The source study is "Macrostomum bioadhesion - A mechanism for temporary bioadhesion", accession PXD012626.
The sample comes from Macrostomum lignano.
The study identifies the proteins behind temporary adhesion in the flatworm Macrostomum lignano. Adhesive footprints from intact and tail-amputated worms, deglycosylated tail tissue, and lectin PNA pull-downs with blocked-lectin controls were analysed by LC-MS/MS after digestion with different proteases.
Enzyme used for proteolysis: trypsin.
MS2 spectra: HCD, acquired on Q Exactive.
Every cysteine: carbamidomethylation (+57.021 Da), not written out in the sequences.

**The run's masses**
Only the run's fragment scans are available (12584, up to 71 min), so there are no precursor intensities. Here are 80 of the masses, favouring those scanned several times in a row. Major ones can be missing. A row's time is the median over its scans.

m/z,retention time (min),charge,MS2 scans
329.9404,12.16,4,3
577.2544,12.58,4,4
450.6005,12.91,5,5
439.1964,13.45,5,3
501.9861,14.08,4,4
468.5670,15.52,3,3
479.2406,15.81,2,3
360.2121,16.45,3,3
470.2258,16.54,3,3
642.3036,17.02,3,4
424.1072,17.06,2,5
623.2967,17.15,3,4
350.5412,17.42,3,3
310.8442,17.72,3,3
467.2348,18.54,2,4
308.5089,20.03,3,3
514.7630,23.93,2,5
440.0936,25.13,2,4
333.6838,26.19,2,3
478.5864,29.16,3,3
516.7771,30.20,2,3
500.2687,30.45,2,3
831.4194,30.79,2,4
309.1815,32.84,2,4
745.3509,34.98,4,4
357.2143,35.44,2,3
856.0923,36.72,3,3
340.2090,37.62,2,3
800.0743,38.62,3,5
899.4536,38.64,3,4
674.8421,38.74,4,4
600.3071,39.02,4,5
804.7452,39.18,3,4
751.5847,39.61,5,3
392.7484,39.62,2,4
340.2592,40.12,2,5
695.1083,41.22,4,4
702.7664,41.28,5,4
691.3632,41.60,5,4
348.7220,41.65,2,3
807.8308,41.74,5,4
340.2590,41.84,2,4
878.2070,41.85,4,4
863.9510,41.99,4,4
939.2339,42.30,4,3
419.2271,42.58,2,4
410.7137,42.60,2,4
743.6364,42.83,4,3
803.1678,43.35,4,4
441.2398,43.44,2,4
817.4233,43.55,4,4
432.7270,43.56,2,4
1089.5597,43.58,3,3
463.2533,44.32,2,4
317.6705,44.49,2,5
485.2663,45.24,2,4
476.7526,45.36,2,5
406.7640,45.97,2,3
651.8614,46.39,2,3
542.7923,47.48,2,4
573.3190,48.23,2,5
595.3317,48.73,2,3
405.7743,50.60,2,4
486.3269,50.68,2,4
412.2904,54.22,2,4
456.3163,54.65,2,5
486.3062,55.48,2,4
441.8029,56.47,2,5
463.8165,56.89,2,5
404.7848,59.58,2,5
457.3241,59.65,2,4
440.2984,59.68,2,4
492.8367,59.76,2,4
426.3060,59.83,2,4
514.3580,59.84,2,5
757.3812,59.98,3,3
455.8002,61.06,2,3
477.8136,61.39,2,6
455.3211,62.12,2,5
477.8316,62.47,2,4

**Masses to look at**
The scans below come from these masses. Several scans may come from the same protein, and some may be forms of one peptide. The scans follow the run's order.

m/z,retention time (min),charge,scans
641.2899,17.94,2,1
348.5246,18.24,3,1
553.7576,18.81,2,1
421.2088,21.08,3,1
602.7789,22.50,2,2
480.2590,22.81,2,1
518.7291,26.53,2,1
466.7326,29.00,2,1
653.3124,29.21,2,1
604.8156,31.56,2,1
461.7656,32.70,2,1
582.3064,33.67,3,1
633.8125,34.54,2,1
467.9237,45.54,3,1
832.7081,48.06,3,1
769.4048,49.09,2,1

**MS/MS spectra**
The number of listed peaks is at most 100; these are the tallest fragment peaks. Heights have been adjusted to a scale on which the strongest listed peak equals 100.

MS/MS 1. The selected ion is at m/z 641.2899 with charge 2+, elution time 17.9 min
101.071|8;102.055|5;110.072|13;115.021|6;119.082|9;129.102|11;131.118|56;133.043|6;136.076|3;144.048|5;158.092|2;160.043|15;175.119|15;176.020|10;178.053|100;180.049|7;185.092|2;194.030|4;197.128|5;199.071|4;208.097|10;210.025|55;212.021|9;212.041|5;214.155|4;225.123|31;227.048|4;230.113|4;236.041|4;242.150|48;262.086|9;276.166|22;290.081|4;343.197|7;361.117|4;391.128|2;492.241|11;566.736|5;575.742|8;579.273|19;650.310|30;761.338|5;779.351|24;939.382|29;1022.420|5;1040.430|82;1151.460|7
Peaks accounted for: 175.119: y1, 276.166: y2, 492.241: y4, 579.273: y5, 650.310: y6, 779.351: y7, 939.382: y8, 1040.430: y9, 242.150: b2, 343.197: b3, 158.092: y1-NH3, 761.338: y7-H2O, 1022.420: y9-H2O, 1151.460: y10-NH3, 575.742: y10-H2O^2+, 225.123: b2-NH3, 214.155: a2, 230.113: int(QT), 262.086: int(TC), 290.081: int(CE), 361.117: int(CEA), 391.128: int(TCE), 101.071: imm Q, 102.055: imm E, 133.043: imm C(cam)
Ranking:
1. LQTCEASSETR (0.99)
Protein: Uncharacterized protein (BOX15_Mlig016097g2, A0A267E6R9)

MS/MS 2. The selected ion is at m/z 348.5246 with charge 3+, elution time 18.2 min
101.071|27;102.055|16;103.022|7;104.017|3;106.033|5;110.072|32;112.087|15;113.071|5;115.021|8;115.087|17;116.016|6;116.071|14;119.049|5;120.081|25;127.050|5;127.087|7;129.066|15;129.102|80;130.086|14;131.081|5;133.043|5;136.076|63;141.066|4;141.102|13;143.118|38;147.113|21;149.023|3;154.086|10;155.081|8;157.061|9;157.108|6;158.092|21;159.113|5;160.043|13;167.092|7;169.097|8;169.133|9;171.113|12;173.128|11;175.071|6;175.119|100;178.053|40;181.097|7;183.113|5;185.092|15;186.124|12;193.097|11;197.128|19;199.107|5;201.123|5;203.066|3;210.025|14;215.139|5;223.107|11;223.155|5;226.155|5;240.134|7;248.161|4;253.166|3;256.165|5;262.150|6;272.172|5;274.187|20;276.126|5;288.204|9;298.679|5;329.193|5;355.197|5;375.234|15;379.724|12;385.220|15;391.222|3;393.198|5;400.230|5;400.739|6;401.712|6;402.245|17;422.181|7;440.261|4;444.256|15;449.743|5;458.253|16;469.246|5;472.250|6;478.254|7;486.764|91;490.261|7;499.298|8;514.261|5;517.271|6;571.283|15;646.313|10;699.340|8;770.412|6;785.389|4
Peaks accounted for: 175.119: y1, 274.187: y2, 402.245: y3, 517.271: y4, 646.313: y5, 401.712: y6^2+, 458.253: y7^2+, 486.764: y8^2+, 129.066: b2, 157.108: y1-H2O, 158.092: y1-NH3, 385.220: y3-NH3, 785.389: y6-NH3, 393.198: y6-NH3^2+, 449.743: y7-NH3^2+, 478.254: y8-NH3^2+, 101.071: a2, 514.261: int(LRED), 102.055: imm E, 112.087: imm R-NH3
Ranking:
1. AGLREDQVR (0.99)
Protein: phosphoethanolamine N-methyltransferase (BOX15_Mlig025765g3, A0A267FYY4)

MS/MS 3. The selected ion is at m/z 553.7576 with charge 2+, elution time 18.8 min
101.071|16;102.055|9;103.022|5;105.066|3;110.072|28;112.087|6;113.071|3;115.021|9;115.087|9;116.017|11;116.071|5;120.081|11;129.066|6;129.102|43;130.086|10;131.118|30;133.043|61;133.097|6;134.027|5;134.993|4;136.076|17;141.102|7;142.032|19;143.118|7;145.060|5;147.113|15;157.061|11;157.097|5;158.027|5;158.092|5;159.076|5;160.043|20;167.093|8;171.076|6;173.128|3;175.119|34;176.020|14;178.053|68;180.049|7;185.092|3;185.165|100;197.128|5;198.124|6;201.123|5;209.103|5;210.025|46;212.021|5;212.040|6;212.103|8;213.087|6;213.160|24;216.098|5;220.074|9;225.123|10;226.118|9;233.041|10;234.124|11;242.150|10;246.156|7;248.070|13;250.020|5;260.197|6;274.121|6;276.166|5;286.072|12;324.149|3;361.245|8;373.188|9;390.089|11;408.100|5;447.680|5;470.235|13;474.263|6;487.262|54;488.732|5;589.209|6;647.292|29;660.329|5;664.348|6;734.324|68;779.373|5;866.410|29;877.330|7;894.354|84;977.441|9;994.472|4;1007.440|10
Peaks accounted for: 175.119: y1, 276.166: y2, 487.262: y4, 647.292: y5, 324.149: y5^2+, 734.324: y6, 894.354: y7, 447.680: y7^2+, 1007.440: y8, 213.160: b2, 373.188: b3, 158.092: y1-NH3, 470.235: y4-NH3, 877.330: y7-NH3, 185.165: a2, 390.089: int(CSC-H2O), 408.100: int(CSC), 112.087: imm R-NH3, 133.043: imm C(cam)
Ranking:
1. VLCSCPNTR (0.99)
Protein: Uncharacterized protein (BOX15_Mlig016097g2, A0A267E6R9)
Likely also present: IQSDSSETIK/2 at m/z 554.28, with 147.113: y1, 242.150: b2, 260.197: y2, 361.245: y3, 664.348: y6, 779.373: y7, 866.410: y8, 994.472: y9

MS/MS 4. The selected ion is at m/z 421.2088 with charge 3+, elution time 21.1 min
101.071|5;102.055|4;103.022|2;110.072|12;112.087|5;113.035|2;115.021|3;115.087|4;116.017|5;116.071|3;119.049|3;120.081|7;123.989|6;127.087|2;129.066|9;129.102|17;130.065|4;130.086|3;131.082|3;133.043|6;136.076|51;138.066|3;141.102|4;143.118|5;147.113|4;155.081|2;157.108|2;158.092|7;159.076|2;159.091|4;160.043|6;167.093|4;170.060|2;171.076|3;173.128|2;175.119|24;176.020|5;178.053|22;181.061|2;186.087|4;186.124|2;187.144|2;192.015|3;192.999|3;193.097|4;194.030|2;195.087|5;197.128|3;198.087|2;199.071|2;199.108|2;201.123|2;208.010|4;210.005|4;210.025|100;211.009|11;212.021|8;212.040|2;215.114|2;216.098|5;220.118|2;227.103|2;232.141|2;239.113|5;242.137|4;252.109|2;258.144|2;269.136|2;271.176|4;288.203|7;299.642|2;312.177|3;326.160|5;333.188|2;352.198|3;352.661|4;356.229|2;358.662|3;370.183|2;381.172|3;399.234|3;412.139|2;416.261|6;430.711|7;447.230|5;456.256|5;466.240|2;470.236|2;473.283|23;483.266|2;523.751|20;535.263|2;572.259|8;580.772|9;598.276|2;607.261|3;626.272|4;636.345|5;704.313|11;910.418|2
Peaks accounted for: 175.119: y1, 288.203: y2, 416.261: y3, 473.283: y4, 636.345: y5, 910.418: y8, 352.198: b3, 466.240: b5, 626.272: b6, 157.108: y1-H2O, 158.092: y1-NH3, 271.176: y2-NH3, 399.234: y3-NH3, 456.256: y4-NH3, 197.128: b2-H2O, 187.144: a2, 598.276: a6, 252.109: int(HGG), 412.139: int(HGGC), 101.071: imm Q, 110.072: imm H, 112.087: imm R-NH3, 133.043: imm C(cam), 136.076: imm Y
Ranking:
1. LTHGGCYGQIR (0.95)
Protein: Uncharacterized protein (BOX15_Mlig016097g2, A0A267E6R9)

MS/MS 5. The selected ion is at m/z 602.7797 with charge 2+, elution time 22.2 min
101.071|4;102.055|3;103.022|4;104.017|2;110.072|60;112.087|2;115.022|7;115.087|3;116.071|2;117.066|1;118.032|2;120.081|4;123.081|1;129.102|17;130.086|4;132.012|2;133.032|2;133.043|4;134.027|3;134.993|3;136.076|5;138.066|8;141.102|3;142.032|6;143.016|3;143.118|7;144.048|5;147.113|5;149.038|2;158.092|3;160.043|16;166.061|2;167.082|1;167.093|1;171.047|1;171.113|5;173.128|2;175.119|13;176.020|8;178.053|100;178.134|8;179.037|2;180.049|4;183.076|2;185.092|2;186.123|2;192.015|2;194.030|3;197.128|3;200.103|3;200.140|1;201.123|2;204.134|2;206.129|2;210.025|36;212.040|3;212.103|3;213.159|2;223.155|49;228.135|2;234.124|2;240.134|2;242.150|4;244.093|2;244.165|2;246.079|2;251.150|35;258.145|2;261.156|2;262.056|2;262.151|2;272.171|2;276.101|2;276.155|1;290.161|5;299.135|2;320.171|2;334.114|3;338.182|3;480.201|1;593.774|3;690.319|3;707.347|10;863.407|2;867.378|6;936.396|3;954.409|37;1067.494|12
Peaks accounted for: 175.119: y1, 262.151: y2, 707.347: y6, 867.378: y7, 954.409: y8, 1067.494: y9, 251.150: b2, 338.182: b3, 158.092: y1-NH3, 690.319: y6-NH3, 936.396: y8-H2O, 320.171: b3-H2O, 480.201: b4-H2O, 223.155: a2, 593.774: parent-H2O^2+, 167.082: int(PS-H2O), 173.128: int(LS-CO), 185.092: int(PS), 201.123: int(LS), 299.135: int(PSN), 110.072: imm H, 112.087: imm R-NH3, 120.081: imm F, 133.043: imm C(cam)
Ranking:
1. HLSCPSNFSR (0.99)
Protein: Uncharacterized protein (BOX15_Mlig016097g2, A0A267E6R9)

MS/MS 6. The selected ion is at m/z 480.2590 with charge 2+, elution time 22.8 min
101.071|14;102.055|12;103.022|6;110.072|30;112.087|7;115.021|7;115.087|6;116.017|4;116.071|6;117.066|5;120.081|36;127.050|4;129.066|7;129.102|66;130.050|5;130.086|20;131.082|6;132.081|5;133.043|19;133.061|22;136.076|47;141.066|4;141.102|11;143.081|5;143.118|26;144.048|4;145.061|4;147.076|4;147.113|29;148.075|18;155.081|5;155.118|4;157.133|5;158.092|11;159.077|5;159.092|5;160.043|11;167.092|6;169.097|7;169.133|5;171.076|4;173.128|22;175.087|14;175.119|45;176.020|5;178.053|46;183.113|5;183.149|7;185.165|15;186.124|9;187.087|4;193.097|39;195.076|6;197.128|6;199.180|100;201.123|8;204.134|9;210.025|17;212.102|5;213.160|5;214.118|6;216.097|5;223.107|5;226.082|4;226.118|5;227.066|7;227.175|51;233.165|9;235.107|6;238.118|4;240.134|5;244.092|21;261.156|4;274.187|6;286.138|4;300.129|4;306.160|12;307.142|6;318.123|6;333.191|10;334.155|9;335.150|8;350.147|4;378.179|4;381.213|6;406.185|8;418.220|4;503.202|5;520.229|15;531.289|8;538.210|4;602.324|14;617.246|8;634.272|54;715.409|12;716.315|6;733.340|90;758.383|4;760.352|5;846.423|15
Peaks accounted for: 175.119: y1, 335.150: y2, 406.185: y3, 520.229: y4, 634.272: y5, 733.340: y6, 846.423: y7, 227.175: b2, 158.092: y1-NH3, 318.123: y2-NH3, 503.202: y4-NH3, 617.246: y5-NH3, 716.315: y6-NH3, 199.180: a2, 300.129: int(NNA), 112.087: imm R-NH3, 133.043: imm C(cam)
Ranking:
1. LLVNNACR (0.99)
Protein: Uncharacterized protein (BOX15_Mlig016097g2, A0A267E6R9)

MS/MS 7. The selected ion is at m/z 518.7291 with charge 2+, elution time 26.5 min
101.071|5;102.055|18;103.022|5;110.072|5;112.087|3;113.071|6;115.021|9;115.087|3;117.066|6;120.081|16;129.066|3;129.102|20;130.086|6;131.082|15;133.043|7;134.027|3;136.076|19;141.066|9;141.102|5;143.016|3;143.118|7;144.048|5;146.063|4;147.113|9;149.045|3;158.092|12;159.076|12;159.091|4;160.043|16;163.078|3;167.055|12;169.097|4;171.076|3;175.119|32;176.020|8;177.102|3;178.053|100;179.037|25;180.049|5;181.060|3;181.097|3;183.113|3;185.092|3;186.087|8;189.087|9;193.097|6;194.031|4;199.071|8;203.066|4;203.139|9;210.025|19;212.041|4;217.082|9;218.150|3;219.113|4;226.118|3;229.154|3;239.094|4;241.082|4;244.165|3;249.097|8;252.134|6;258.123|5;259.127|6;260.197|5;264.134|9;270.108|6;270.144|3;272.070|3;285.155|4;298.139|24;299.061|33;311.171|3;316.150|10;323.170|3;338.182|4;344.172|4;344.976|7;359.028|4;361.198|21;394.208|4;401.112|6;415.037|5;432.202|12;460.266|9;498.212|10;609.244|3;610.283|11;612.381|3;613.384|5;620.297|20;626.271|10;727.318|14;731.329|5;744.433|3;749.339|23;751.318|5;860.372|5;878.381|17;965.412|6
Peaks accounted for: 175.119: y1, 361.198: y2, 460.266: y3, 620.297: y4, 749.339: y5, 878.381: y6, 965.412: y7, 159.076: b2, 158.092: y1-NH3, 344.172: y2-NH3, 731.329: y5-H2O, 860.372: y6-H2O, 141.066: b2-H2O, 270.108: b3-H2O, 131.082: a2, 102.055: imm E, 112.087: imm R-NH3, 133.043: imm C(cam), 159.091: imm W
Ranking:
1. ASEECVWR (0.99)
Protein: Uncharacterized protein (BOX15_Mlig016097g2, A0A267E6R9)

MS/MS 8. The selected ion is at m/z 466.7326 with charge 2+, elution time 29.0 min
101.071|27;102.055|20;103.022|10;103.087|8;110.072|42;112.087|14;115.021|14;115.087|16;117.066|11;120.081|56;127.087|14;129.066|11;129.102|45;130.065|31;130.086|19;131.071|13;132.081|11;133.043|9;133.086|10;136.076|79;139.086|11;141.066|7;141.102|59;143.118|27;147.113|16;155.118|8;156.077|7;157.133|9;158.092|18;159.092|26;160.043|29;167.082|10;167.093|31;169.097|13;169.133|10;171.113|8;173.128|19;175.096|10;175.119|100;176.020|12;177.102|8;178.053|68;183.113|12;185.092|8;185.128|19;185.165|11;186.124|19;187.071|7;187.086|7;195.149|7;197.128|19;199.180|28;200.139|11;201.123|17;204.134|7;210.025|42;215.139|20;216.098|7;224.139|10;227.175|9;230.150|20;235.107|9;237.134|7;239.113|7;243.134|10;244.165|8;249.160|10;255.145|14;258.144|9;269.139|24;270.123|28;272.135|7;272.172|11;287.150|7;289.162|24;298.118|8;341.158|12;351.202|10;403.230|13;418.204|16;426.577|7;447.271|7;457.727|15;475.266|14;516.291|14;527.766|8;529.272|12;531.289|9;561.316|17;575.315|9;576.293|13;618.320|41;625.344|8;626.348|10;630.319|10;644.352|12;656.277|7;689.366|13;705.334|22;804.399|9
Peaks accounted for: 175.119: y1, 289.162: y2, 418.204: y3, 531.289: y4, 618.320: y5, 804.399: y6, 158.092: y1-NH3, 272.135: y2-NH3, 298.118: b2-NH3, 101.071: a1, 287.150: a2, 457.727: parent-H2O^2+, 102.055: imm E, 112.087: imm R-NH3, 159.092: imm W
Ranking:
1. QWSLENR (0.95)
Protein: Uncharacterized protein (BOX15_Mlig016097g2, A0A267E6R9)

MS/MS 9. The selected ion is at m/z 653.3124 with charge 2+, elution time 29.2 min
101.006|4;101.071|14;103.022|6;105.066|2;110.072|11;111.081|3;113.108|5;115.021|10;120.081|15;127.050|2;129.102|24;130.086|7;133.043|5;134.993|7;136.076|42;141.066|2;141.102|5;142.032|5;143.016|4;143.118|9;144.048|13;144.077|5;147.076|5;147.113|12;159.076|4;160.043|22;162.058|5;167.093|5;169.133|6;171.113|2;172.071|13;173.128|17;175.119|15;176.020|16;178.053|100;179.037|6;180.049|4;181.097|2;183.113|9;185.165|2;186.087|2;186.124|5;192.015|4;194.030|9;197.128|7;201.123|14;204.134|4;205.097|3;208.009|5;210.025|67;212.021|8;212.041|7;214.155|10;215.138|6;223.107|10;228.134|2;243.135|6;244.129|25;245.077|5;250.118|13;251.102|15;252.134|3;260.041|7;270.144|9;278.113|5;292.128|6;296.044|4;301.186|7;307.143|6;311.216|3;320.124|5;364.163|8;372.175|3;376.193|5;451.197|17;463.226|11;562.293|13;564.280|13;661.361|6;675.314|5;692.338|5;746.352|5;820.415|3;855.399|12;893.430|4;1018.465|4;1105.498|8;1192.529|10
Peaks accounted for: 147.113: y1, 307.143: y2, 364.163: y3, 451.197: y4, 564.280: y5, 692.338: y6, 855.399: y7, 1018.465: y8, 1105.498: y9, 1192.529: y10, 201.123: b2, 129.102: y1-H2O, 130.086: y1-NH3, 675.314: y6-NH3, 183.113: b2-H2O, 270.144: b3-H2O, 173.128: a2, 101.071: imm Q, 133.043: imm C(cam), 136.076: imm Y
Ranking:
1. ISSYYQLSGCK (0.99)
Protein: Uncharacterized protein (BOX15_Mlig016097g2, A0A267E6R9)

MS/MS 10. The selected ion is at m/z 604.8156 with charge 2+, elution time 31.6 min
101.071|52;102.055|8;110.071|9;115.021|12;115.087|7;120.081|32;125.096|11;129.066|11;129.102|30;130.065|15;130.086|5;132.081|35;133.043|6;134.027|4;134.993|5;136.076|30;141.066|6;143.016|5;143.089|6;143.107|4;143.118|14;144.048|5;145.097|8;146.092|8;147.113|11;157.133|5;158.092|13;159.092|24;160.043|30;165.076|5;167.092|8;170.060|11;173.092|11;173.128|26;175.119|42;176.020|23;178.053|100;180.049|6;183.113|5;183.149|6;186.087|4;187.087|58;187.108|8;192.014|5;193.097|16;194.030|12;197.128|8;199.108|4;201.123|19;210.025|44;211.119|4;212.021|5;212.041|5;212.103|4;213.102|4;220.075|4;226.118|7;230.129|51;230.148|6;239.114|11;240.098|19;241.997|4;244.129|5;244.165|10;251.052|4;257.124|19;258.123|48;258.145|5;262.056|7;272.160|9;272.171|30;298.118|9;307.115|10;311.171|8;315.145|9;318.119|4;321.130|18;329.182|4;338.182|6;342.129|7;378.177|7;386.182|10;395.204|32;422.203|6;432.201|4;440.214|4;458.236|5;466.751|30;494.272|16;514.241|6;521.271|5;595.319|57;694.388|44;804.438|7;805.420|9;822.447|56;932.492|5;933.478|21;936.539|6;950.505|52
Peaks accounted for: 175.119: y1, 338.182: y2, 395.204: y3, 494.272: y4, 595.319: y5, 694.388: y6, 822.447: y7, 950.505: y8, 258.123: b2, 386.182: b3, 514.241: b4, 158.092: y1-NH3, 378.177: y3-NH3, 804.438: y7-H2O, 805.420: y7-NH3, 932.492: y8-H2O, 933.478: y8-NH3, 466.751: y8-H2O^2+, 230.129: a2, 258.145: int(TVG), 311.171: int(QVT-H2O), 329.182: int(QVT), 101.071: imm Q, 136.076: imm Y, 159.092: imm W
Ranking:
1. AWQQVTVGYR with an M+1 precursor (0.99)
Protein: Uncharacterized protein (BOX15_Mlig016097g2, A0A267E6R9)

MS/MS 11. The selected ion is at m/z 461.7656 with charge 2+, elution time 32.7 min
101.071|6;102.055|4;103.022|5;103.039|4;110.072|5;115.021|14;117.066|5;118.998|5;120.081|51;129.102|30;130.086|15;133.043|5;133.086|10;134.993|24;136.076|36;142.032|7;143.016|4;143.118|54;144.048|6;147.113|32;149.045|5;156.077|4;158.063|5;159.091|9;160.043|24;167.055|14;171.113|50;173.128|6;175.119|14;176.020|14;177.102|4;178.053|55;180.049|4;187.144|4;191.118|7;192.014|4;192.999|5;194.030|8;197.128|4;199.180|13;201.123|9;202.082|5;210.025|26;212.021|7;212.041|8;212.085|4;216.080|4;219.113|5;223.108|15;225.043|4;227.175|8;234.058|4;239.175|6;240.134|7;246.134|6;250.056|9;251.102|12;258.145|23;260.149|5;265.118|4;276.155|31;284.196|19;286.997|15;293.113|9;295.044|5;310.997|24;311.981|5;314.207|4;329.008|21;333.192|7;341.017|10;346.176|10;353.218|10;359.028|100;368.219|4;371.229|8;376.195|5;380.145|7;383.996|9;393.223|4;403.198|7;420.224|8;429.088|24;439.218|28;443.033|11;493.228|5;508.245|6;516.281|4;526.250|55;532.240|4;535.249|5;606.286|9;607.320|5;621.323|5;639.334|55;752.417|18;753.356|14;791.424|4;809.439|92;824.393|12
Peaks accounted for: 147.113: y1, 276.155: y2, 439.218: y3, 526.250: y4, 639.334: y5, 752.417: y6, 809.439: y7, 171.113: b2, 284.196: b3, 129.102: y1-H2O, 130.086: y1-NH3, 258.145: y2-H2O, 621.323: y5-H2O, 791.424: y7-H2O, 143.118: a2, 314.207: int(ILS), 371.229: int(GILS), 380.145: int(SYE), 493.228: int(LSYE), 102.055: imm E, 136.076: imm Y
Ranking:
1. IGILSYEK (0.98)
Protein: phosphoethanolamine N-methyltransferase (BOX15_Mlig025765g3, A0A267FYY4)

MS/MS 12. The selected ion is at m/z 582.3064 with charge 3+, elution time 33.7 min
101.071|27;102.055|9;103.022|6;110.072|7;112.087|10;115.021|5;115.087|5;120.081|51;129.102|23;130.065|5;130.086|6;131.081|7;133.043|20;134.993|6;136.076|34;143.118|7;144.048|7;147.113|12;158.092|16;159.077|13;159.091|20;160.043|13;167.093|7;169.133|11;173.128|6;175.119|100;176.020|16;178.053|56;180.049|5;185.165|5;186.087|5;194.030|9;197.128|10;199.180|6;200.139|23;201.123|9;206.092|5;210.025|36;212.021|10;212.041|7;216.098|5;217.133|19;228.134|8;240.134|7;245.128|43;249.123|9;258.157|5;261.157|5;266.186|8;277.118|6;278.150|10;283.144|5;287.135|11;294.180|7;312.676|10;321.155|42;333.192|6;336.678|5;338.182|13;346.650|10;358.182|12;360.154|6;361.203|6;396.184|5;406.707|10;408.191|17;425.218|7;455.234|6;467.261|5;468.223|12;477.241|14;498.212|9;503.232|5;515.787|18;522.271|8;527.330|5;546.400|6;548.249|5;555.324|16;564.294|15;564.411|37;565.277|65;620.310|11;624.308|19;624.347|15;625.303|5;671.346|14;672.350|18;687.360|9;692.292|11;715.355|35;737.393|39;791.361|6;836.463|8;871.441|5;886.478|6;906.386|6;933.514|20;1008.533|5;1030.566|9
Peaks accounted for: 175.119: y1, 477.241: y4, 624.308: y5, 737.393: y6, 836.463: y7, 933.514: y8, 467.261: y8^2+, 1030.566: y9, 515.787: y9^2+, 258.157: b2, 555.324: b5, 715.355: b6, 358.182: b6^2+, 406.707: b7^2+, 455.234: b8^2+, 1008.533: b9, 158.092: y1-NH3, 338.182: b3-NH3, 527.330: a5, 687.360: a6, 294.180: int(PPV), 101.071: imm Q, 112.087: imm R-NH3, 120.081: imm F, 133.043: imm C(cam)
Ranking:
1. TRPTVCPPVLFSQSR (0.90)
Protein: Uncharacterized protein (BOX15_Mlig016097g2, A0A267E6R9)

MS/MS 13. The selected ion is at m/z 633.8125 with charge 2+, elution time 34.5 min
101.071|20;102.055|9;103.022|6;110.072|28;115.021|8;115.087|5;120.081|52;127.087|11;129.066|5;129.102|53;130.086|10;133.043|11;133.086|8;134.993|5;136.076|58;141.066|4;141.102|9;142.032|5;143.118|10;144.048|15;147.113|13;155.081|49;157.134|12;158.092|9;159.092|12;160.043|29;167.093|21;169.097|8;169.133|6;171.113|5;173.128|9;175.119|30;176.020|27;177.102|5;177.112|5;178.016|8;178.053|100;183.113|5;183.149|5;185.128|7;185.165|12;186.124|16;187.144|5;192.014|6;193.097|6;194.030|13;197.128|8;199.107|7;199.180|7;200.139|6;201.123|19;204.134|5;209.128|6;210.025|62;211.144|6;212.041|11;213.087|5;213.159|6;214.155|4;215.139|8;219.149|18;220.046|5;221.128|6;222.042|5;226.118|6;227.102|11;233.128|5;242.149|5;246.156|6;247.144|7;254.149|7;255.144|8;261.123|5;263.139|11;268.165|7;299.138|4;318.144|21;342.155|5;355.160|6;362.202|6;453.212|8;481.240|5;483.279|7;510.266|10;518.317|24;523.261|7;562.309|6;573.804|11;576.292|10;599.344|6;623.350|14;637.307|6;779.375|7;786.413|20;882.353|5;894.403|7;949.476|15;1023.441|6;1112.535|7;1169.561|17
Peaks accounted for: 175.119: y1, 510.266: y4, 623.350: y5, 786.413: y6, 949.476: y7, 1112.535: y8, 1169.561: y9, 155.081: b2, 318.144: b3, 158.092: y1-NH3, 127.087: a2, 136.076: imm Y
Ranking:
1. PGYYYIATYR (0.99)
Protein: Uncharacterized protein (BOX15_Mlig016097g2, A0A267E6R9)

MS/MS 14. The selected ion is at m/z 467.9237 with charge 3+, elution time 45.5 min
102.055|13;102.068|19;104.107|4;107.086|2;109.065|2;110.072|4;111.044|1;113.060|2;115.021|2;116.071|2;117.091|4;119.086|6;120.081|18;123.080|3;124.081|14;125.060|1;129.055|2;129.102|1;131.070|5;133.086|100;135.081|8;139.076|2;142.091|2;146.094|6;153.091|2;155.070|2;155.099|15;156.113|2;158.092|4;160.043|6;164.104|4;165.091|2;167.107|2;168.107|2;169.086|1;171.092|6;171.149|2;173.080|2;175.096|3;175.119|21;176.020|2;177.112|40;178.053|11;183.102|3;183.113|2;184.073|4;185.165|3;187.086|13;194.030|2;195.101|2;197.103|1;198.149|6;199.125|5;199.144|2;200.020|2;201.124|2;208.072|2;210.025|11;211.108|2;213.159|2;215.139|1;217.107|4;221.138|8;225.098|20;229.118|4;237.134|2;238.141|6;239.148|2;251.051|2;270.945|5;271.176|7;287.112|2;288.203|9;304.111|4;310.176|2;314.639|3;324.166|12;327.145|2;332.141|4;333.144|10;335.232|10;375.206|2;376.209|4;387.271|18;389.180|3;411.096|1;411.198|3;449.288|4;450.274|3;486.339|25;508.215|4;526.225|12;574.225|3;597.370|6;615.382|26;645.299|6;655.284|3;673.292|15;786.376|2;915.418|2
Peaks accounted for: 175.119: y1, 288.203: y2, 387.271: y3, 486.339: y4, 615.382: y5, 225.098: b2, 324.166: b3, 411.198: b4, 526.225: b5, 673.292: b6, 786.376: b7, 915.418: b8, 158.092: y1-NH3, 271.176: y2-NH3, 597.370: y5-H2O, 508.215: b5-H2O, 655.284: b6-H2O, 197.103: a2, 645.299: a6, 102.055: imm E, 110.072: imm H, 120.081: imm F
Ranking:
1. SHVSDFLEVVLR with an M+1 precursor (0.99)
Protein: Uncharacterized protein (BOX15_Mlig016097g2, A0A267E6R9)

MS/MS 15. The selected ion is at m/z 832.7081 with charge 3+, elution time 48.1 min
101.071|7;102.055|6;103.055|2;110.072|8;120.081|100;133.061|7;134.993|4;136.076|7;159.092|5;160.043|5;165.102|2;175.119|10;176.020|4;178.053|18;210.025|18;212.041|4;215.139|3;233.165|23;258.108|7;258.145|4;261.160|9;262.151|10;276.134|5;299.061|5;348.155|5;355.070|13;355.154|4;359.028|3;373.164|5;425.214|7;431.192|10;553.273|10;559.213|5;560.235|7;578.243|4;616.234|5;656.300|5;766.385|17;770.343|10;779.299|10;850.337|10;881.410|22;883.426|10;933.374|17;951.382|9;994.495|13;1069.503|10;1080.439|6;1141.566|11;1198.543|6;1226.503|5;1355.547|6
Peaks accounted for: 175.119: y1, 262.151: y2, 425.214: y3, 553.273: y4, 766.385: y6, 881.410: y7, 994.495: y8, 1141.566: y9, 559.213: b4, 616.234: b5, 779.299: b6, 850.337: b7, 951.382: b8, 1226.503: b10, 1355.547: b11, 933.374: b8-H2O, 1080.439: b9-H2O, 233.165: int(FL-CO), 258.108: int(QE), 261.160: int(FL), 276.134: int(FQ), 101.071: imm Q, 102.055: imm E, 110.072: imm H, 120.081: imm F, 136.076: imm Y
Ranking:
1. (ac)-TDYHGYATFQEFLDNVQYSR (0.99)
Protein: phosphoethanolamine N-methyltransferase (BOX15_Mlig025765g3, A0A267FYY4)

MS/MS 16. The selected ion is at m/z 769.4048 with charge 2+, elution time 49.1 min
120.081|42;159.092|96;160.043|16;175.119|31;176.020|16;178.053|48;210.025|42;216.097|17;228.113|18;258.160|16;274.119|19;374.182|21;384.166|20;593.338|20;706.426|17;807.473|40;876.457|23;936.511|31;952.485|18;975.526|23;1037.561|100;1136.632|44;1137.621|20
Peaks accounted for: 175.119: y1, 593.338: y5, 706.426: y6, 807.473: y7, 936.511: y8, 1037.561: y9, 1136.632: y10, 216.097: b3, 384.166: b4-H2O, 274.119: int(SW), 120.081: imm F, 159.092: imm W
Ranking:
1. AGSWVTETISFALR (0.99)
Protein: Uncharacterized protein (BOX15_Mlig016097g2, A0A267E6R9)

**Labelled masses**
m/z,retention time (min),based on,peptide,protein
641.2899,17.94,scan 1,LQTCEASSETR,Uncharacterized protein (A0A267E6R9)
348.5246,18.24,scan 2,AGLREDQVR,phosphoethanolamine N-methyltransferase (A0A267FYY4)
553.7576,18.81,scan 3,VLCSCPNTR,Uncharacterized protein (A0A267E6R9)
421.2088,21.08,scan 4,LTHGGCYGQIR,Uncharacterized protein (A0A267E6R9)
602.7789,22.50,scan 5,HLSCPSNFSR,Uncharacterized protein (A0A267E6R9)
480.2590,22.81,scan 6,LLVNNACR,Uncharacterized protein (A0A267E6R9)
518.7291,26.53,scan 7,ASEECVWR,Uncharacterized protein (A0A267E6R9)
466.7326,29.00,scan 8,QWSLENR,Uncharacterized protein (A0A267E6R9)
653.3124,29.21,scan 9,ISSYYQLSGCK,Uncharacterized protein (A0A267E6R9)
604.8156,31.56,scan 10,AWQQVTVGYR with an M+1 precursor,Uncharacterized protein (A0A267E6R9)
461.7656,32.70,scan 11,IGILSYEK,phosphoethanolamine N-methyltransferase (A0A267FYY4)
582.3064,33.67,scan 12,TRPTVCPPVLFSQSR,Uncharacterized protein (A0A267E6R9)
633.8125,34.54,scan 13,PGYYYIATYR,Uncharacterized protein (A0A267E6R9)
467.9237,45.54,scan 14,SHVSDFLEVVLR with an M+1 precursor,Uncharacterized protein (A0A267E6R9)
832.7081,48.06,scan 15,(ac)-TDYHGYATFQEFLDNVQYSR,phosphoethanolamine N-methyltransferase (A0A267FYY4)
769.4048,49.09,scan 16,AGSWVTETISFALR,Uncharacterized protein (A0A267E6R9)

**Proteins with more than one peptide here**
- Scans 1, 3, 4, 5, 6, 7, 8, 9, 10, 12, 13, 14 and 16: 13 peptides of Uncharacterized protein (BOX15_Mlig016097g2, A0A267E6R9). These scans cover residues 473-483, 762-771, 958-964, 1209-1222, 1304-1313, 1741-1749, 2671-2681, 2951-2960, 3529-3536, 3622-3629, 3752-3762, 3765-3779 and 4107-4118 of its 5270 residues.
- Scans 2, 11 and 15: 3 peptides of phosphoethanolamine N-methyltransferase (BOX15_Mlig025765g3, A0A267FYY4). These scans cover residues 2-29 and 105-113 of its 272 residues.